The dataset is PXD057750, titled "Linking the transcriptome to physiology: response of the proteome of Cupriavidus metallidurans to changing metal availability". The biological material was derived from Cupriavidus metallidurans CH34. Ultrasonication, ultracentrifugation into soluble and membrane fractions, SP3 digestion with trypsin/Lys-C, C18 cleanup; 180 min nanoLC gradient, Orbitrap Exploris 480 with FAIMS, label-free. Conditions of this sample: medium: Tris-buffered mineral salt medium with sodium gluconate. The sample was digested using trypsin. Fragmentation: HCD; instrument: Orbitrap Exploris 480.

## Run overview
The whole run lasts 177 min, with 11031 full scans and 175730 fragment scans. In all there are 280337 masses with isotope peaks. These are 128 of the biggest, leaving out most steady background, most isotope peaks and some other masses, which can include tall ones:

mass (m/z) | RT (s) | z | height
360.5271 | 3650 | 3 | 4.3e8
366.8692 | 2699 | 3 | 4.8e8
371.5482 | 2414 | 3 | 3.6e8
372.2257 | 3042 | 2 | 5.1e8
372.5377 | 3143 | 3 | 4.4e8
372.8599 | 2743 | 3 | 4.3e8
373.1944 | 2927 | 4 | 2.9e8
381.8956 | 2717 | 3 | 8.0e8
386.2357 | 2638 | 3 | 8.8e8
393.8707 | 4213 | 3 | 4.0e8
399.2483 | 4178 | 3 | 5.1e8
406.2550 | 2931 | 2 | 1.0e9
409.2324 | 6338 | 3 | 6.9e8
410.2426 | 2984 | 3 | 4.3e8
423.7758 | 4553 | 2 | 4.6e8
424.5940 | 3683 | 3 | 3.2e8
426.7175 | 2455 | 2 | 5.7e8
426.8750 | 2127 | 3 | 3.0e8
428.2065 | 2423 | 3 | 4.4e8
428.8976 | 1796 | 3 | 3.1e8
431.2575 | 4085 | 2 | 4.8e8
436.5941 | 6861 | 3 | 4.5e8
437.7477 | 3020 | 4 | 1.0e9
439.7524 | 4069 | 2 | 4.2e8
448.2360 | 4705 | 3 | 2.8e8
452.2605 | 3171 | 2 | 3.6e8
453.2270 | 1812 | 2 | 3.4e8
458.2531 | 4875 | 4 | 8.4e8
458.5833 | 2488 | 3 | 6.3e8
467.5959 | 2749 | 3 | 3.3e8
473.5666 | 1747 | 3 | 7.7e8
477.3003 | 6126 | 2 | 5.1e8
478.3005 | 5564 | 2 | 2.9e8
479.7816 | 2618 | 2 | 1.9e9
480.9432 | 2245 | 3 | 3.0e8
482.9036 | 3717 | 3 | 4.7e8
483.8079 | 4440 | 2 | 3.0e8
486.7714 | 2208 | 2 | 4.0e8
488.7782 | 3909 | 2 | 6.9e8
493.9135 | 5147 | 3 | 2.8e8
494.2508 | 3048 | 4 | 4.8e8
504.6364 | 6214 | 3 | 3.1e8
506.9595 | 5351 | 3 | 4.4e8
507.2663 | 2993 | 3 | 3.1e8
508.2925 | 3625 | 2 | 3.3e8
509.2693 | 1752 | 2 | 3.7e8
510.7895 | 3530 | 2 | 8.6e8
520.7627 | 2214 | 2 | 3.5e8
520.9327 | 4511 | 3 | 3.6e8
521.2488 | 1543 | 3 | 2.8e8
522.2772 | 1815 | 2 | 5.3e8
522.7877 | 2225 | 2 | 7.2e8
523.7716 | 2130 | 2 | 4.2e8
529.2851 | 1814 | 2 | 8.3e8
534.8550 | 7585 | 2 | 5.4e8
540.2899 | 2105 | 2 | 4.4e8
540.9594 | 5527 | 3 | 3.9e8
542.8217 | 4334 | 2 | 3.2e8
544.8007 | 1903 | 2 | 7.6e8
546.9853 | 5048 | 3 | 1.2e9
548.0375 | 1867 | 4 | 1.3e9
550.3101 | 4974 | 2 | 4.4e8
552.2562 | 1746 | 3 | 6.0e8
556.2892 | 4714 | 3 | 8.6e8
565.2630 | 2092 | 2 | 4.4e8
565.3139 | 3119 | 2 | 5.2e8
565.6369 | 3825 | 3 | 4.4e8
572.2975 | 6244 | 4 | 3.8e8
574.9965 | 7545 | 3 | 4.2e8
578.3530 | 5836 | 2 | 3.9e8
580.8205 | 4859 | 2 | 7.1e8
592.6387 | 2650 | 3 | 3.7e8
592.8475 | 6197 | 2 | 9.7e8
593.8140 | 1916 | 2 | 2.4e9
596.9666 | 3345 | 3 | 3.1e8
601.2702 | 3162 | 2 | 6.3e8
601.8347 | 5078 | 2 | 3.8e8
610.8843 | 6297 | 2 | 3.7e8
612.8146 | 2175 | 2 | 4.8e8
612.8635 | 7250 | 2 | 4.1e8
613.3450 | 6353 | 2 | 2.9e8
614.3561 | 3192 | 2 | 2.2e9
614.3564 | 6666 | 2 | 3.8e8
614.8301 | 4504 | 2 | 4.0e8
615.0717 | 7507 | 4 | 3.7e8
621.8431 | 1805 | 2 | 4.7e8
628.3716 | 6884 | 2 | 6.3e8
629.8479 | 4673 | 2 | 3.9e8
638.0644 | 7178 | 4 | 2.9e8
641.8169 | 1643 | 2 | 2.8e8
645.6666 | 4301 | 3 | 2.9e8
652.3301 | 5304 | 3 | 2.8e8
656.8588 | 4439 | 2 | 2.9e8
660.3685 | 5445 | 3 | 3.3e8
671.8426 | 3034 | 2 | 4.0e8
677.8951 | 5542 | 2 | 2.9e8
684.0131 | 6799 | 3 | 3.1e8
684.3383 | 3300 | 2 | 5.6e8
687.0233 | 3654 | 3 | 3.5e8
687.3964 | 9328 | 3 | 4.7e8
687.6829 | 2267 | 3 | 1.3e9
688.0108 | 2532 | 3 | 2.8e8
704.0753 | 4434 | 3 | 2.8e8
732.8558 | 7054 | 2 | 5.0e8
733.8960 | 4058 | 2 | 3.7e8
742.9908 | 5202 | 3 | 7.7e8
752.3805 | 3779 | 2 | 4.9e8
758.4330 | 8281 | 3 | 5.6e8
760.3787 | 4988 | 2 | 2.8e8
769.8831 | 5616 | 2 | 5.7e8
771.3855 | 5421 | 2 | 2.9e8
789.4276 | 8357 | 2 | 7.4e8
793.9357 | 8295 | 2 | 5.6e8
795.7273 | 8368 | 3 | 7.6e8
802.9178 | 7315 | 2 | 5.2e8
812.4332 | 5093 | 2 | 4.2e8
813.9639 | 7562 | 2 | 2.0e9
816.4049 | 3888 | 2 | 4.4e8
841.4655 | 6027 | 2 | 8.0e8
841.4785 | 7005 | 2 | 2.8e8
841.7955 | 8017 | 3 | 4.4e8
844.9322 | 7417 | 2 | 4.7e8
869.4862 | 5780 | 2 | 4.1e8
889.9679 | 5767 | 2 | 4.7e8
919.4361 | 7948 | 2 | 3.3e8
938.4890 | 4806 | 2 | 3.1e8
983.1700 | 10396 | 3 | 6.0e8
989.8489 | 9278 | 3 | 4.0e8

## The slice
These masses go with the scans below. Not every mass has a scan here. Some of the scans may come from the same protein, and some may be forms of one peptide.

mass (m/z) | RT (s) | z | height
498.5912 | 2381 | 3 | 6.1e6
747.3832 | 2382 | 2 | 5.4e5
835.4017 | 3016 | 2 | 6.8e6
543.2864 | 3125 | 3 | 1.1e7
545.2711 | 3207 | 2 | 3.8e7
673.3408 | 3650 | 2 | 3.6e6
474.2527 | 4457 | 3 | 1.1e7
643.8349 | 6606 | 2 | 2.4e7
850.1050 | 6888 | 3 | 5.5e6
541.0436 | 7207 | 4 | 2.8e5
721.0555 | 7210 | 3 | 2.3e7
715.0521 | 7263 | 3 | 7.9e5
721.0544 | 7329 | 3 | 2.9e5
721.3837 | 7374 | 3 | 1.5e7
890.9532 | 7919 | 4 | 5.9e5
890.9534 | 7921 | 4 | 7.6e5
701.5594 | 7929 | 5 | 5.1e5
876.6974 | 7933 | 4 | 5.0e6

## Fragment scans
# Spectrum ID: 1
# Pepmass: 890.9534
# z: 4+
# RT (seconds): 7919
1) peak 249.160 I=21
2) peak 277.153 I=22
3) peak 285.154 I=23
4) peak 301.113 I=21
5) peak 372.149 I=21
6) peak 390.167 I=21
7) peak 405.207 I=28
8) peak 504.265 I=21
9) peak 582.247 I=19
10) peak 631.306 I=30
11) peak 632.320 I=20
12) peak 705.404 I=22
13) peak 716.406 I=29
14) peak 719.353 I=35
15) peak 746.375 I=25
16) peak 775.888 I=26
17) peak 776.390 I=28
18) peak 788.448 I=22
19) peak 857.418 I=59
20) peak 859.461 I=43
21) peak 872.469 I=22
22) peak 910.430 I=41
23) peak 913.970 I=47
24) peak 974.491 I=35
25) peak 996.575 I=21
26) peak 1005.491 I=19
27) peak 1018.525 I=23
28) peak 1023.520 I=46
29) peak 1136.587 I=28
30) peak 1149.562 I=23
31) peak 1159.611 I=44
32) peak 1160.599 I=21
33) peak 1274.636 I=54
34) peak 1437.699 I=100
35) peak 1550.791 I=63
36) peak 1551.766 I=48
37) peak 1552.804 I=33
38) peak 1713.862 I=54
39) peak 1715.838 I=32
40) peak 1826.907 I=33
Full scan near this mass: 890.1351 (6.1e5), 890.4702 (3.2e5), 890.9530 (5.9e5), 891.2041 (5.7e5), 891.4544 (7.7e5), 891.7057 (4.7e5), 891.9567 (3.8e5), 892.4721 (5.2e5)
Interpretation: YTKPYEQLLQADGQVLYIYDK(cam)DLNQVTER 0.40
Protein: Outer-membrane lipoprotein carrier protein (lolA, Q1LQK4), if the peptide is right
Interpreted peaks: y3 405.207; y6 746.375; y7 859.461; y8 974.491; y9 1159.611; y10 1274.636; y11 1437.699; y11++ 719.353; y12 1550.791; y12++ 775.888; y13 1713.862; y13++ 857.418; y14 1826.907; y14++ 913.970; b7 910.430; b8 1023.520; b9 1136.587; y16-H2O++ 1018.525; b8-H2O 1005.491; int. LY-CO 249.160; int. LY 277.153; int. GQV 285.154; int. DGQ 301.113; int. QADG 372.149; int. PYE 390.167; int. PYEQL 631.306; y12++ iso1 776.390

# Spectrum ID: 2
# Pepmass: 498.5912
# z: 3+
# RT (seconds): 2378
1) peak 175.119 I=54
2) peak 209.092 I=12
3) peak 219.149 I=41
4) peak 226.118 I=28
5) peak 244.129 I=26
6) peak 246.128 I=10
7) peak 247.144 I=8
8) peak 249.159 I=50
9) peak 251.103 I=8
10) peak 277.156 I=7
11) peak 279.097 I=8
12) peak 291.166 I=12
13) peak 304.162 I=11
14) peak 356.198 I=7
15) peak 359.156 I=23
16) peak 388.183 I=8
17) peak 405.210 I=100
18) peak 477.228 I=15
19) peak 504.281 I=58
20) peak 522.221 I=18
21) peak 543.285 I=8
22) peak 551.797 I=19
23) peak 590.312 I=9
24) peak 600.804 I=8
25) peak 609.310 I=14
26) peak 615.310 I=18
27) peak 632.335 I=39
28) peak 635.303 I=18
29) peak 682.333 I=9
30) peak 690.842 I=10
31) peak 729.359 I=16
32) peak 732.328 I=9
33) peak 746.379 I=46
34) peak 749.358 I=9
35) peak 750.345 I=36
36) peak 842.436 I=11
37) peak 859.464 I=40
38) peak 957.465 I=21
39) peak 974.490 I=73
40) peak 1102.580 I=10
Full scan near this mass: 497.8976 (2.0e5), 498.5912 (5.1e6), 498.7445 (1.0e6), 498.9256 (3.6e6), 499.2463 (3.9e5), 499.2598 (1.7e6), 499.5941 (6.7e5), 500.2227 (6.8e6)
Interpretation: IYDKDLNQVTER 0.99
Protein: Outer-membrane lipoprotein carrier protein (lolA, Q1LQK4)
Interpreted peaks: y1 175.119; y2 304.162; y3 405.210; y4 504.281; y5 632.335; y6 746.379; y7 859.464; y8 974.490; y9 1102.580; y9++ 551.797; y10++ 609.310; y11++ 690.842; b2 277.156; b5 635.303; y3-NH3 388.183; y4-NH3++ 244.129; y5-NH3 615.310; y6-NH3 729.359; y7-NH3 842.436; y8-NH3 957.465; y9-NH3++ 543.285; y11-NH3++ 682.333; a2 249.159; int. YD-CO 251.103; int. YD 279.097; int. DKD 359.156; int. YDKD 522.221

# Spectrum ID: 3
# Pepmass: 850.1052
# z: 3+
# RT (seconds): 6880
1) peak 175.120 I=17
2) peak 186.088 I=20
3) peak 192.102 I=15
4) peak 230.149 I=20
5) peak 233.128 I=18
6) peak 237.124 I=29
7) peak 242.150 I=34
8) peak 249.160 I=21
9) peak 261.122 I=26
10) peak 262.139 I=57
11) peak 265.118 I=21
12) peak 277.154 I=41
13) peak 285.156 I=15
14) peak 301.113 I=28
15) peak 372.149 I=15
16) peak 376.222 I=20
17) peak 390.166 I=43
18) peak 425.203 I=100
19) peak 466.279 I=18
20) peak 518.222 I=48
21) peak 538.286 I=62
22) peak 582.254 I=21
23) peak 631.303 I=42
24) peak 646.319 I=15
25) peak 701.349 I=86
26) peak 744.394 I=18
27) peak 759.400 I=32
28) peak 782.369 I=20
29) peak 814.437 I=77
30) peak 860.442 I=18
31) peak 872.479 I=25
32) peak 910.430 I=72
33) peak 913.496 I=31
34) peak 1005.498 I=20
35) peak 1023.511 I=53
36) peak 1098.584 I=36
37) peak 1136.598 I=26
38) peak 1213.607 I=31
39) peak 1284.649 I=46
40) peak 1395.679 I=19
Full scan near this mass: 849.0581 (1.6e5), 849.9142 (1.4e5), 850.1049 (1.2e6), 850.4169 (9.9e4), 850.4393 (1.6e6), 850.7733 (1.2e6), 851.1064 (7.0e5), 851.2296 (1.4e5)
Interpretation: YTKPYEQLLQADGQVLYIYDK 0.99
Protein: Outer-membrane lipoprotein carrier protein (lolA, Q1LQK4)
Interpreted peaks: y2 262.139; y3 425.203; y4 538.286; y5 701.349; y6 814.437; y7 913.496; y9 1098.584; y10 1213.607; y11 1284.649; b2 265.118; b6 782.369; b7 910.430; b8 1023.511; b9 1136.598; y12-NH3 1395.679; b8-H2O 1005.498; a2 237.124; int. GQ 186.088; int. TK 230.149; int. PY-CO 233.128; int. QL 242.150; int. LY-CO 249.160; int. PY 261.122; int. LY 277.154; int. GQV 285.156; int. DGQ 301.113; int. QADG 372.149; int. VLY 376.222; int. PYE 390.166; int. PYEQ 518.222; int. PYEQL 631.303; int. PYEQLL 744.394

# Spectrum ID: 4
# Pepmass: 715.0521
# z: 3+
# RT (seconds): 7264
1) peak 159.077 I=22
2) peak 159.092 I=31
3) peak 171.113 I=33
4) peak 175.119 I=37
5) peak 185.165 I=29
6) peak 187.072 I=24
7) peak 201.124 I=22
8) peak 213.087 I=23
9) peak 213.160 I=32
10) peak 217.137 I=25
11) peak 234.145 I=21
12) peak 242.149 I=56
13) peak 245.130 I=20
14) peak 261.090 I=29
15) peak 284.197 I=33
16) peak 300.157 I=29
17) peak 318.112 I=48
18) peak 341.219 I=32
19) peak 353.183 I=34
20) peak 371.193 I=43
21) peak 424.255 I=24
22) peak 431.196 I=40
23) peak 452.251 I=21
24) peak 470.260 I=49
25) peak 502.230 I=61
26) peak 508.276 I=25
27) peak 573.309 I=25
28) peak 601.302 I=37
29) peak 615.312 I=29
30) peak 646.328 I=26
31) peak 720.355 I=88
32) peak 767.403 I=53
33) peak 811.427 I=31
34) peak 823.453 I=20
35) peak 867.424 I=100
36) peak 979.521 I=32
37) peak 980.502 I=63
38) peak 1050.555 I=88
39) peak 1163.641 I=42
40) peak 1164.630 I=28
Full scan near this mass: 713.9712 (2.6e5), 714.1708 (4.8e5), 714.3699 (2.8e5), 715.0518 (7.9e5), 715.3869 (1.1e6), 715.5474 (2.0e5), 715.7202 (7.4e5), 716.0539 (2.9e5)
Interpretation: KLD(-h2o)GALGSSPAAILFGSNDLSK 0.15 / KLDGALGS(-h2o)SPAAILFGSNDLSK 0.10 / KLDGALGSS(-h2o)PAAILFGSNDLSK 0.10
The site of the modification is ambiguous.
Protein: Outer-membrane lipoprotein carrier protein (lolA, Q1LQK4), if the peptide is right
Interpreted peaks (top candidate): y2 234.145; y7 720.355; y8 867.424; y9 980.502; y11 1164.630; b9 811.427; b11 979.521; b12 1050.555; b13 1163.641; b13-H2O++ 573.309; int. GAL 242.149

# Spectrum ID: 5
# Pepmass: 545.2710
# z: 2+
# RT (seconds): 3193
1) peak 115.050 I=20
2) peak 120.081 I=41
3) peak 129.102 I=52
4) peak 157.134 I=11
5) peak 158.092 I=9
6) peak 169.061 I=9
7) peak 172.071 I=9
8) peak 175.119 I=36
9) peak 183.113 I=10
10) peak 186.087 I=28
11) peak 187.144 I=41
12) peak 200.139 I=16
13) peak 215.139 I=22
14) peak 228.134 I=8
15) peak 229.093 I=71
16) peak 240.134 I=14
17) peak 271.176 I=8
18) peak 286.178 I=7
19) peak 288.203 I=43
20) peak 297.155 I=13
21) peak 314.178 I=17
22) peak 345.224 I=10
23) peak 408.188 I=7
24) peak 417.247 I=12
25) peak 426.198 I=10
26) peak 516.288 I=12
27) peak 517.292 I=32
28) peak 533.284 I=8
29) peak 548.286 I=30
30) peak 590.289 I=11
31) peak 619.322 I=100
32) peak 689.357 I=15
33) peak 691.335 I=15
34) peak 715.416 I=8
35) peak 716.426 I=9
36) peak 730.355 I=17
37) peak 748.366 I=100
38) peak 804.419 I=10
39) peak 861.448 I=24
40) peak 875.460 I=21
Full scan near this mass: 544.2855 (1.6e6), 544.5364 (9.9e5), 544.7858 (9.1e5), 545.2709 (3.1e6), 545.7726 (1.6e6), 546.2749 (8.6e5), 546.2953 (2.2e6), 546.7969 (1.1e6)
Interpretation: GGNLEAMELR 0.99
Protein: Outer-membrane lipoprotein carrier protein (lolA, Q1LQK4)
Interpreted peaks: y1 175.119; y2 288.203; y3 417.247; y4 548.286; y5 619.322; y6 748.366; y7 861.448; b2 115.050; b3 229.093; y1-NH3 158.092; y2-NH3 271.176; y6-H2O 730.355; int. GN 172.071; int. NL-CO 200.139; int. NL 228.134
Looks chimeric with: TIALGSSDGLR (2+), giving b2 215.139; b3 286.178; y3 345.224; y7 691.335; y8 804.419; y9 875.460

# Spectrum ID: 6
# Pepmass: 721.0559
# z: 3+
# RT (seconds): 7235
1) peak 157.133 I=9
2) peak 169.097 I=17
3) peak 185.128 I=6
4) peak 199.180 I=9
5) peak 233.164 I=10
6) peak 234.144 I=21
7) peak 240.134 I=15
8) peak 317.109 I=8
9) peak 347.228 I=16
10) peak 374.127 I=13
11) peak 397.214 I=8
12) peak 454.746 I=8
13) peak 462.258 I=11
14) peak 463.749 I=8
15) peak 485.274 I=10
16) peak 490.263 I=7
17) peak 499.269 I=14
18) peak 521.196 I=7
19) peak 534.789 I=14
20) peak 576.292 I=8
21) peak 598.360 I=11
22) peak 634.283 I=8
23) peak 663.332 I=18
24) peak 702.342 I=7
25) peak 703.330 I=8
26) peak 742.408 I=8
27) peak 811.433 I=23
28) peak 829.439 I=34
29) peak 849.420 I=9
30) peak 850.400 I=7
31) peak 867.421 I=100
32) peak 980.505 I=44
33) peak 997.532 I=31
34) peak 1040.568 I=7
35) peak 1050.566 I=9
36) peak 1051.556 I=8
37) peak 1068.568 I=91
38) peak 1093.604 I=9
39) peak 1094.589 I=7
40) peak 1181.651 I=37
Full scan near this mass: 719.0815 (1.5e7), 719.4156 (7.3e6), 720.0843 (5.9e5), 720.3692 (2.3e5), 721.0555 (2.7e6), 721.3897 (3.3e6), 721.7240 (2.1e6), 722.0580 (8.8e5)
Interpretation: KLDGALGSSPAAILFGSNDLSK 0.99
Protein: Outer-membrane lipoprotein carrier protein (lolA, Q1LQK4)
Interpreted peaks: y2 234.144; y3 347.228; y4 462.258; y5 576.292; y6 663.332; y8 867.421; y9 980.505; y10 1093.604; b5 485.274; b6 598.360; b8 742.408; b9 829.439; b10++ 463.749; b11 997.532; b11++ 499.269; b12 1068.568; b12++ 534.789; b13 1181.651; y7-H2O 702.342; y7-NH3 703.330; y8-H2O 849.420; y8-NH3 850.400; b4-NH3 397.214; b9-H2O 811.433; b10-H2O++ 454.746; b11-H2O++ 490.263; b12-H2O 1050.566; b12-NH3 1051.556; a12 1040.568; int. AL-CO 157.133; int. PA 169.097; int. AL 185.128; int. PAA 240.134; int. SND 317.109

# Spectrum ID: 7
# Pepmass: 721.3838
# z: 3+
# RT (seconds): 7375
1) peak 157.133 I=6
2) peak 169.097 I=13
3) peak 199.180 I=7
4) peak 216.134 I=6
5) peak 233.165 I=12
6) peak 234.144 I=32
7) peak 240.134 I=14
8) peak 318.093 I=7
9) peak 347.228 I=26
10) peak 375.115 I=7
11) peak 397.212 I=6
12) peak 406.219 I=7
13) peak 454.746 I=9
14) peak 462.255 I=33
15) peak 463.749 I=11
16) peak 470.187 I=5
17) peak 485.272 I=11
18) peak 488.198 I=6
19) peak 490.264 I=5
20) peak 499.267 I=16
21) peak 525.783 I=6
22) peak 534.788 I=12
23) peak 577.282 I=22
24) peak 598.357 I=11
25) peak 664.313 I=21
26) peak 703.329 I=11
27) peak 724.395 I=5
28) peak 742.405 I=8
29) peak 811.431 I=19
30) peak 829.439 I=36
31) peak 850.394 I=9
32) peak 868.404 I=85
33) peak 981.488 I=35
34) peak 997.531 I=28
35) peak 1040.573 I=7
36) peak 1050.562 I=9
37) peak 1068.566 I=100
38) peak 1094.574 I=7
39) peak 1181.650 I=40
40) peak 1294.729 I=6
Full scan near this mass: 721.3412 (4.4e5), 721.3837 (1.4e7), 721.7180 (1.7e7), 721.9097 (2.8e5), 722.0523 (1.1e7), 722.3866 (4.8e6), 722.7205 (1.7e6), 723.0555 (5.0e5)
Against scan 6, this peptide measures about 0.98 Da heavier. The peaks in common include scan 6's b11, b11++, b12, b12++, b13, y2, y3 and y4. Shifted by that mass: that scan's y5 to 577.282, y6 to 664.313, y8 to 868.404, y9 to 981.488, y10 to 1094.574.
Interpretation: KLDGALGSSPAAILFGSN(deam)DLSK 0.99
Protein: Outer-membrane lipoprotein carrier protein (lolA, Q1LQK4)
Interpreted peaks: y2 234.144; y3 347.228; y4 462.255; y5 577.282; y6 664.313; y8 868.404; y9 981.488; y10 1094.574; b5 485.272; b6 598.357; b8 742.405; b9 829.439; b10++ 463.749; b11 997.531; b11++ 499.267; b12 1068.566; b12++ 534.788; b13 1181.650; b14 1294.729; y2-H2O 216.134; y7-H2O 703.329; y8-H2O 850.394; b8-H2O 724.395; b9-H2O 811.431; b9-H2O++ 406.219; b10-H2O++ 454.746; b11-H2O++ 490.264; b12-H2O 1050.562; b12-H2O++ 525.783; a12 1040.573; int. PA 169.097; int. PAA 240.134; int. SN(deam)D 318.093; int. GSN(deam)D 375.115

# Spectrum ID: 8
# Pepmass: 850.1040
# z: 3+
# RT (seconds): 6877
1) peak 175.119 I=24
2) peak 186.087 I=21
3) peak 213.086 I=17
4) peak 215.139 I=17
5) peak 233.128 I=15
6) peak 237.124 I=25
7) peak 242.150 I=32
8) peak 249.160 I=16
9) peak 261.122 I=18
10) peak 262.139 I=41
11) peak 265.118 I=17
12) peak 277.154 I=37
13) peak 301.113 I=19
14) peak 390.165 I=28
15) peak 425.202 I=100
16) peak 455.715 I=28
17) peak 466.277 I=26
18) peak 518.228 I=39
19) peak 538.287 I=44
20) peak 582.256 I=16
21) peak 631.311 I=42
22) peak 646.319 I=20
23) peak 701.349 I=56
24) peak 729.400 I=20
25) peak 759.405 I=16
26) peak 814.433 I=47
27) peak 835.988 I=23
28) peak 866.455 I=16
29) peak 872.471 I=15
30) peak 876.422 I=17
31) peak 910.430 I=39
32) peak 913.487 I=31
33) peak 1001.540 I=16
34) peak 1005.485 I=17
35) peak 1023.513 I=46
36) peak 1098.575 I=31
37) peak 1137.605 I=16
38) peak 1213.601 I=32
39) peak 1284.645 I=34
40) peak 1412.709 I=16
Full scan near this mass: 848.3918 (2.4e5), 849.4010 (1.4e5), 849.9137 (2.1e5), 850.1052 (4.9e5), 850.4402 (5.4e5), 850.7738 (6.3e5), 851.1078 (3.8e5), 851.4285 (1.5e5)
The same precursor as scan 3 and at about the same time. Shared peaks include scan 3's y2, y3, y4, y5, y6, y9, y10 and y11.
Interpretation: YTKPYEQLLQADGQVLYIYDK 0.99
Protein: Outer-membrane lipoprotein carrier protein (lolA, Q1LQK4)
Interpreted peaks: y2 262.139; y3 425.202; y4 538.287; y5 701.349; y6 814.433; y9 1098.575; y10 1213.601; y11 1284.645; y12 1412.709; b2 265.118; b7 910.430; b7++ 455.715; b8 1023.513; a2 237.124; int. GQ 186.087; int. PY-CO 233.128; int. QL 242.150; int. LY-CO 249.160; int. PY 261.122; int. LY 277.154; int. DGQ 301.113; int. PYE 390.165; int. PYEQL 631.311

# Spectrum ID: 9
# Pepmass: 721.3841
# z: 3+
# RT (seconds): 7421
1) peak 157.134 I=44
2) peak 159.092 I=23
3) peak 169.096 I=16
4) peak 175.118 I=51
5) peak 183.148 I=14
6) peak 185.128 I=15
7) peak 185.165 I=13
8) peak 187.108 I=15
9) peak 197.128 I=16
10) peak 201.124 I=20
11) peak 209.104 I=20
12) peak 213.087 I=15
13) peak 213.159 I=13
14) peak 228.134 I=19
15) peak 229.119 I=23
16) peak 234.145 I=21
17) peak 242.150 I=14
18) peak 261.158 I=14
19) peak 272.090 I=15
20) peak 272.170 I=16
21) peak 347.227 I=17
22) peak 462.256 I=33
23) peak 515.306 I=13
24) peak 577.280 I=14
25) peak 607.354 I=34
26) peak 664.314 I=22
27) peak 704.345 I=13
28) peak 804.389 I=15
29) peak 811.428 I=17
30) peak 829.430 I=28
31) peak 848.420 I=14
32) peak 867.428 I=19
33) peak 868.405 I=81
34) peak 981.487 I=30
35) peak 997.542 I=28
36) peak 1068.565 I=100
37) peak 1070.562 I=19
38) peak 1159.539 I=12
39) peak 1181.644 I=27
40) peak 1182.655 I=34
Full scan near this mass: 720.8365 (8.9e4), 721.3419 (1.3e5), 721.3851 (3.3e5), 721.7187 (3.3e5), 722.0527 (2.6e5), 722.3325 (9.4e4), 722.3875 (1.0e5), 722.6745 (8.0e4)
The same precursor as scan 7. Shared peaks include scan 7's b13, y2, y3, y4, y5, y6, y8 and y9.
Interpretation: KLDGALGSSPAAILFGSN(deam)DLSK 0.90
Protein: Outer-membrane lipoprotein carrier protein (lolA, Q1LQK4)
Interpreted peaks: y2 234.145; y3 347.227; y4 462.256; y5 577.280; y6 664.314; y8 868.405; y9 981.487; b9 829.430; b11 997.542; b12 1068.565; b13 1181.644; b9-H2O 811.428; int. AL-CO 157.134; int. PA 169.096; int. AL 185.128; int. LS 201.124; int. LD 229.119; int. GAL 242.150; int. LF 261.158; b13 iso1 1182.655

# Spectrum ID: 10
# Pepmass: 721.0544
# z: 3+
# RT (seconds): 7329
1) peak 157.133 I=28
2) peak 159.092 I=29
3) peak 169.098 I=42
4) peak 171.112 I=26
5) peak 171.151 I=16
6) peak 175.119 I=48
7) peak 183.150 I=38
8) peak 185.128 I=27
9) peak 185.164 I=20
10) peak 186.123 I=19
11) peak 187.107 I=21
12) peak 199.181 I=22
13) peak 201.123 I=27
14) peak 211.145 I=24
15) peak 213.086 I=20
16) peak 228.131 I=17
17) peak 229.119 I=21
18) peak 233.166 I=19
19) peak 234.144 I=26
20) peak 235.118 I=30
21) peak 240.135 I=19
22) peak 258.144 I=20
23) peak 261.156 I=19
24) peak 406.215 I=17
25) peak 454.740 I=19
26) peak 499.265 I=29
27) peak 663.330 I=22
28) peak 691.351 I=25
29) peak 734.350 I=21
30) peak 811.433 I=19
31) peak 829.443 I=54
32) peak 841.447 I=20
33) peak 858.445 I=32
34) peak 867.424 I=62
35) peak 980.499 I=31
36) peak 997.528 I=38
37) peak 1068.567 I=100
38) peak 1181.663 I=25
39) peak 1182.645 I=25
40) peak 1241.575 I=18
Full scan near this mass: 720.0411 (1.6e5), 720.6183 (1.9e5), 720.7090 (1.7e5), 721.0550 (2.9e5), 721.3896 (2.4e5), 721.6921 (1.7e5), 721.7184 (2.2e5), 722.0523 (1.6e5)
The same precursor as scan 6, but 2 min later. The peaks in common include that scan's b11, b11++, b12, b13, y2, y6, y8 and y9.
Interpretation: KLDGALGSSPAAILFGSNDLSK 0.90
Protein: Outer-membrane lipoprotein carrier protein (lolA, Q1LQK4)
Interpreted peaks: y2 234.144; y6 663.330; y8 867.424; y9 980.499; b9 829.443; b11 997.528; b11++ 499.265; b12 1068.567; b13 1181.663; b9-H2O 811.433; b9-H2O++ 406.215; b10-H2O++ 454.740; b18-H2O++ 841.447; int. AL-CO 157.133; int. PA 169.098; int. LG 171.112; int. AL 185.128; int. LS 201.123; int. LD 229.119; int. PAA 240.135; int. LGS 258.144

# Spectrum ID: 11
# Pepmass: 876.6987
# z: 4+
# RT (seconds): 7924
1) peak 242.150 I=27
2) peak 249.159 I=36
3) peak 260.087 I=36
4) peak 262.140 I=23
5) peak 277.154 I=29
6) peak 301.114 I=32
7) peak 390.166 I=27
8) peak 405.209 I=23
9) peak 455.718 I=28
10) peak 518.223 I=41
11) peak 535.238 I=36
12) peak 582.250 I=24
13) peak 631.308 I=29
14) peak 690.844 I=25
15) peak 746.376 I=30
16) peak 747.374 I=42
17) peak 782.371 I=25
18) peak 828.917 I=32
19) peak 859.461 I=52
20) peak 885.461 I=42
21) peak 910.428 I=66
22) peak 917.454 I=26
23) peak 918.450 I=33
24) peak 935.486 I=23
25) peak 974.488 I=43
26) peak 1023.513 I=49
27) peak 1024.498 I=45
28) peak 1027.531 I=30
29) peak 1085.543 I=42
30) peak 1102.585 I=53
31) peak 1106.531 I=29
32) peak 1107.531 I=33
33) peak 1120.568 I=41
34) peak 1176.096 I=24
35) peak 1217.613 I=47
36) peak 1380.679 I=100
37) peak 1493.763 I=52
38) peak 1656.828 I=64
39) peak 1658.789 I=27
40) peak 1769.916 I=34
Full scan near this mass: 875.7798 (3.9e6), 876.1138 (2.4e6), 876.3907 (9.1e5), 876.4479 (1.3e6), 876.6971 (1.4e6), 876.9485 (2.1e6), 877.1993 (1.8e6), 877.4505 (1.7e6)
Relative to scan 3, this peptide measures about 955.47 Da heavier. The peaks in common include scan 3's b6, b7 and b8. Shifted by that mass: scan 3's y2 to 1217.613 (y10 here), y3 to 1380.679 (y11 here), y4 to 1493.763 (y12 here), y5 to 1656.828 (y13 here), y6 to 1769.916 (y14 here).
Interpretation: YTKPYEQLLQADGQVLYIYDKDLNQVTER 0.99
Protein: Outer-membrane lipoprotein carrier protein (lolA, Q1LQK4)
Interpreted peaks: y3 405.209; y6 746.376; y7 859.461; y8 974.488; y9 1102.585; y10 1217.613; y11 1380.679; y11++ 690.844; y12 1493.763; y12++ 747.374; y13 1656.828; y13++ 828.917; y14 1769.916; y14++ 885.461; y17++ 1027.531; y19++ 1120.568; b6 782.371; b7 910.428; b7++ 455.718; b8 1023.513; y9-NH3 1085.543; y20-NH3++ 1176.096; int. QL 242.150; int. LY-CO 249.159; int. LY 277.154; int. DGQ 301.114; int. PYE 390.166; int. PYEQ 518.223; int. PYEQL 631.308

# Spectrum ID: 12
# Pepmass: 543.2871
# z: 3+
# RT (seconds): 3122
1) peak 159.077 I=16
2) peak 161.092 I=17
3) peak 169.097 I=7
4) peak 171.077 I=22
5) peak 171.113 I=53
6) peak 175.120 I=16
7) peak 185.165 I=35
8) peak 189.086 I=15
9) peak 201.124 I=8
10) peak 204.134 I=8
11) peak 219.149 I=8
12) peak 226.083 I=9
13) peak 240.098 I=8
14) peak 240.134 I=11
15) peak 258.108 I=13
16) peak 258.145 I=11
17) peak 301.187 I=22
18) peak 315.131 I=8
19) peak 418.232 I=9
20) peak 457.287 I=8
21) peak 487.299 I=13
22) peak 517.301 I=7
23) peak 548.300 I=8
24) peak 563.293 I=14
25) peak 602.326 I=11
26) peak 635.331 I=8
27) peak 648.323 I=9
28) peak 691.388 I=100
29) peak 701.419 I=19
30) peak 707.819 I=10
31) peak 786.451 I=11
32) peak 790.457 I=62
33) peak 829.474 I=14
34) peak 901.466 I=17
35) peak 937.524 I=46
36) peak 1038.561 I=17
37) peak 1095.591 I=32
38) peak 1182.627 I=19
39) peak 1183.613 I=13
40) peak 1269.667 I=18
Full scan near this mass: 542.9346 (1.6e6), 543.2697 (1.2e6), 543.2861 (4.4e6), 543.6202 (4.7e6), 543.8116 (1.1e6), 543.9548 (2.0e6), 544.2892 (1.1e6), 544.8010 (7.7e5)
Interpretation: VASTSSGTFVFSRPGK 0.99
Protein: Outer-membrane lipoprotein carrier protein (lolA, Q1LQK4)
Interpreted peaks: y2 204.134; y3 301.187; y4 457.287; y6 691.388; y7 790.457; y8 937.524; y10 1095.591; y10++ 548.300; y11 1182.627; y12 1269.667; y12++ 635.331; b2 171.113; b3 258.145; b3-H2O 240.134; int. ST-CO 161.092; int. ST-H2O 171.077; int. ST 189.086
Looks chimeric with: ASVQALVAAEK (2+), giving b2 159.077; y4 418.232; y5 517.301; y7 701.419; y8 829.474

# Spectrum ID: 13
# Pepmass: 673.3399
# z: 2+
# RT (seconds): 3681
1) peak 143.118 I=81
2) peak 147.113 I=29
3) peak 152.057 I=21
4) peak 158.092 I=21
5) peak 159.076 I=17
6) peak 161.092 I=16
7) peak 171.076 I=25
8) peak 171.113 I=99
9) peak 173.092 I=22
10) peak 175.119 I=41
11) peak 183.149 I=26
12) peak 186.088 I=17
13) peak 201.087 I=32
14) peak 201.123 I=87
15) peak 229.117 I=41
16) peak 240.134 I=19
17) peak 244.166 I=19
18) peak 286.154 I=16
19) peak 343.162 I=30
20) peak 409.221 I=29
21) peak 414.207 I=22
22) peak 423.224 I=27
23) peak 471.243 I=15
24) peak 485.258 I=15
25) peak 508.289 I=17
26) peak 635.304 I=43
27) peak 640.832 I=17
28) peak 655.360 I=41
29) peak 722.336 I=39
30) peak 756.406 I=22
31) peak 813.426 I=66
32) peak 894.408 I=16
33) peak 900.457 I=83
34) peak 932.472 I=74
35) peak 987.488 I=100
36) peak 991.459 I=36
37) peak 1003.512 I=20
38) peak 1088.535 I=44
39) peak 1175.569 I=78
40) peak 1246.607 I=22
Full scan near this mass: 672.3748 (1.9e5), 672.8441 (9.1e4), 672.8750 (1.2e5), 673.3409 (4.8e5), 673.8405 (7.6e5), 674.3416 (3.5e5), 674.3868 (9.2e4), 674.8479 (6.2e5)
Relative to scan 12, this peptide measures about 282.17 Da lighter. Shared peaks include scan 12's b2. Moved by the same mass: that scan's y4 to 175.119 (y1 here), y6 to 409.221 (y3 here), y7 to 508.289 (y4 here), y8 to 655.360 (y5 here), y10 to 813.426 (y7 here).
Interpretation: VASTSSGTFVFSR 0.99
Protein: Outer-membrane lipoprotein carrier protein (lolA, Q1LQK4)
Interpreted peaks: y1 175.119; y3 409.221; y4 508.289; y5 655.360; y6 756.406; y7 813.426; y8 900.457; y9 987.488; y10 1088.535; y11 1175.569; y12 1246.607; b2 171.113; y1-NH3 158.092; b3-H2O 240.134; a2 143.118; int. AS 159.076

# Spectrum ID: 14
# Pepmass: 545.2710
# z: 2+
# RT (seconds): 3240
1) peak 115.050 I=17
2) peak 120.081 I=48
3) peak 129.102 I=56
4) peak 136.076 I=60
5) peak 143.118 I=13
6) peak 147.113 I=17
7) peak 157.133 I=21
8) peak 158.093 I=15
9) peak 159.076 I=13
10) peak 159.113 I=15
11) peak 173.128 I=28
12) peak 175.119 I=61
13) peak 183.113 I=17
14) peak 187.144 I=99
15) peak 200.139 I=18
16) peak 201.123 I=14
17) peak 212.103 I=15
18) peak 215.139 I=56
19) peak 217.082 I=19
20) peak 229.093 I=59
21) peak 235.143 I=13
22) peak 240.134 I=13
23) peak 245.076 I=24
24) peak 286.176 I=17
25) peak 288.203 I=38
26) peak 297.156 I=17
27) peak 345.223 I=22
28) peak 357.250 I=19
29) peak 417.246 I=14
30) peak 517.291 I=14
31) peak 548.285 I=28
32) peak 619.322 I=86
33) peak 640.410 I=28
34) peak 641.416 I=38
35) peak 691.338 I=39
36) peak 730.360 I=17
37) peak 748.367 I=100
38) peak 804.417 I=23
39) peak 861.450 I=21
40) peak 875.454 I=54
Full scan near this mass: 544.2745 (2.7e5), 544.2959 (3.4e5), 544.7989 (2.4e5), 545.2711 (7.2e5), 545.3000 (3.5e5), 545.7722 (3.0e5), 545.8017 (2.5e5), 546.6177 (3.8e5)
Same precursor as scan 5. Recurring here: that scan's b3, y1, y2, y3, y4, y5, y6 and y7.
Interpretation: GGNLEAMELR 0.99
Protein: Outer-membrane lipoprotein carrier protein (lolA, Q1LQK4)
Interpreted peaks: y1 175.119; y2 288.203; y3 417.246; y4 548.285; y5 619.322; y6 748.367; y7 861.450; b2 115.050; b3 229.093; y1-NH3 158.093; y6-H2O 730.360

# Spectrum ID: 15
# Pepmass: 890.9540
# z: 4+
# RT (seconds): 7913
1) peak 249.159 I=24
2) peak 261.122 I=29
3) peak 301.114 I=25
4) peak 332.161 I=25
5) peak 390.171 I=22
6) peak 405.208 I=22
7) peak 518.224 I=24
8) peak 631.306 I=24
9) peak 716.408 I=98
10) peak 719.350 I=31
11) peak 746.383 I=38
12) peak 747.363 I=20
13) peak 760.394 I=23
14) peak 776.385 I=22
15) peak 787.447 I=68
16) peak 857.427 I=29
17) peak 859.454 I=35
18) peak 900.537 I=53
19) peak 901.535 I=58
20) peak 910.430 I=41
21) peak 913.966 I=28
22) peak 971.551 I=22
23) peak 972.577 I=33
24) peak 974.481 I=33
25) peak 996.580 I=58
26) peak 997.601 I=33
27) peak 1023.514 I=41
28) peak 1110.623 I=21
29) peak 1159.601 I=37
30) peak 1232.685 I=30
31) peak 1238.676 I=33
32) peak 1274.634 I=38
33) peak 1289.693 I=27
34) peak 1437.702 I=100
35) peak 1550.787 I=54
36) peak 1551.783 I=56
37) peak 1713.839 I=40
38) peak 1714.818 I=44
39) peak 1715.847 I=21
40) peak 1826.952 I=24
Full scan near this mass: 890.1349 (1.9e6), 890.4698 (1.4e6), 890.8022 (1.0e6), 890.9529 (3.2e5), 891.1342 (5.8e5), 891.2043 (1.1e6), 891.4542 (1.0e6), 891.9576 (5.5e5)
Interpretation: YTKPYEQLLQADGQVLYIYDK(cam)DLNQVTER 0.40
Protein: Outer-membrane lipoprotein carrier protein (lolA, Q1LQK4), if the peptide is right
Interpreted peaks: y3 405.208; y6 746.383; y7 859.454; y8 974.481; y9 1159.601; y10 1274.634; y11 1437.702; y11++ 719.350; y12 1550.787; y13 1713.839; y13++ 857.427; y14 1826.952; y14++ 913.966; b7 910.430; b8 1023.514; int. DGQ 301.114; int. PYEQ 518.224; int. PYEQL 631.306; y12 iso1 1551.783

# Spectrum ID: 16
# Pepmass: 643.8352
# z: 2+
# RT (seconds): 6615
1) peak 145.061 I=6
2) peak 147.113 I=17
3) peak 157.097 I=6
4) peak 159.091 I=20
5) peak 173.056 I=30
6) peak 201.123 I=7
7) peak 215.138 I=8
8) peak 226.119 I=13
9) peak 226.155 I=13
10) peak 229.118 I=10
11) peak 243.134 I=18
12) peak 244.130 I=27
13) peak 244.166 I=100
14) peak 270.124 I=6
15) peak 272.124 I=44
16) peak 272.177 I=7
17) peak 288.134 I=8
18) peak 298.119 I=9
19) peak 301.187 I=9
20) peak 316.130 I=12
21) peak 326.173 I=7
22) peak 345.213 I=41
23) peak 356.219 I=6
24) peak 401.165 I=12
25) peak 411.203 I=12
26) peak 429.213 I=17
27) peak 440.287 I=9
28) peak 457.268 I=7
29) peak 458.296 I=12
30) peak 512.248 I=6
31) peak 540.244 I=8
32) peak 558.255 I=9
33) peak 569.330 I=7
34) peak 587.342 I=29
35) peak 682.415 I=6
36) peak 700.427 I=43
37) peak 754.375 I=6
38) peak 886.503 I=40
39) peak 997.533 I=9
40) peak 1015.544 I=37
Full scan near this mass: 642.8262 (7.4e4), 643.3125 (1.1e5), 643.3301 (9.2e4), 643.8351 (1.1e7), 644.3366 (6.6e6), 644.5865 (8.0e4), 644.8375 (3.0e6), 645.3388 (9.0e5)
Interpretation: DGVEWLELTPK 0.99
Protein: Outer-membrane lipoprotein carrier protein (lolA, Q1LQK4)
Interpreted peaks: y1 147.113; y2 244.166; y3 345.213; y4 458.296; y5 587.342; y6 700.427; y7 886.503; y8 1015.544; b2 173.056; b3 272.124; b4 401.165; y2-H2O 226.155; y4-H2O 440.287; y5-H2O 569.330; y6-H2O 682.415; y8-H2O 997.533; a2 145.061; a3 244.130; int. GV 157.097; int. VE-CO 201.123; int. LT 215.138; int. VE 229.118; int. LE 243.134; int. EW-CO 288.134; int. EW-H2O 298.119; int. EW 316.130; int. LEL 356.219; int. EWL-H2O 411.203; int. EWL 429.213; int. LELT 457.268; int. EWLE 558.255; immonium W 159.091

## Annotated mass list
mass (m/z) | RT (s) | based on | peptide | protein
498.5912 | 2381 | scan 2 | IYDKDLNQVTER | lolA
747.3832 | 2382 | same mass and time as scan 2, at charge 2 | IYDKDLNQVTER | lolA
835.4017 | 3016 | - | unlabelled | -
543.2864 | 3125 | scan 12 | VASTSSGTFVFSRPGK | lolA
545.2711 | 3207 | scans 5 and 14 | GGNLEAMELR | lolA
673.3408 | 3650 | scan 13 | VASTSSGTFVFSR | lolA
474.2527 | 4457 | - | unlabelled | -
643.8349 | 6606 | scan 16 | DGVEWLELTPK | lolA
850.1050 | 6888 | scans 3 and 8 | YTKPYEQLLQADGQVLYIYDK | lolA
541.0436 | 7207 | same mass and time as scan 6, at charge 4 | KLDGALGSSPAAILFGSNDLSK | lolA
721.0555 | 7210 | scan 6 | KLDGALGSSPAAILFGSNDLSK | lolA
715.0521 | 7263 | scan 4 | KLD(-h2o)GALGSSPAAILFGSNDLSK (only a guess) | lolA, if the peptide is right
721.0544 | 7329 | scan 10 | KLDGALGSSPAAILFGSNDLSK | lolA
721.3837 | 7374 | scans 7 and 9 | KLDGALGSSPAAILFGSN(deam)DLSK | lolA
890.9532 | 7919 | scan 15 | YTKPYEQLLQADGQVLYIYDK(cam)DLNQVTER (only a guess) | lolA, if the peptide is right
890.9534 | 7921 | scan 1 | YTKPYEQLLQADGQVLYIYDK(cam)DLNQVTER (only a guess) | lolA, if the peptide is right
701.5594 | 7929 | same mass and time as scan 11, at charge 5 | YTKPYEQLLQADGQVLYIYDKDLNQVTER | lolA
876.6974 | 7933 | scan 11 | YTKPYEQLLQADGQVLYIYDKDLNQVTER | lolA

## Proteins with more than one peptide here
- Scans 2, 3, 5, 6, 7, 8, 9, 10, 11, 12, 13, 14 and 16: 8 peptides of Outer-membrane lipoprotein carrier protein (lolA, Q1LQK4). These scans cover residues 61-76, 81-131, 142-152 and 167-176 of its 214 residues. Scans 1, 4 and 15 may belong here too.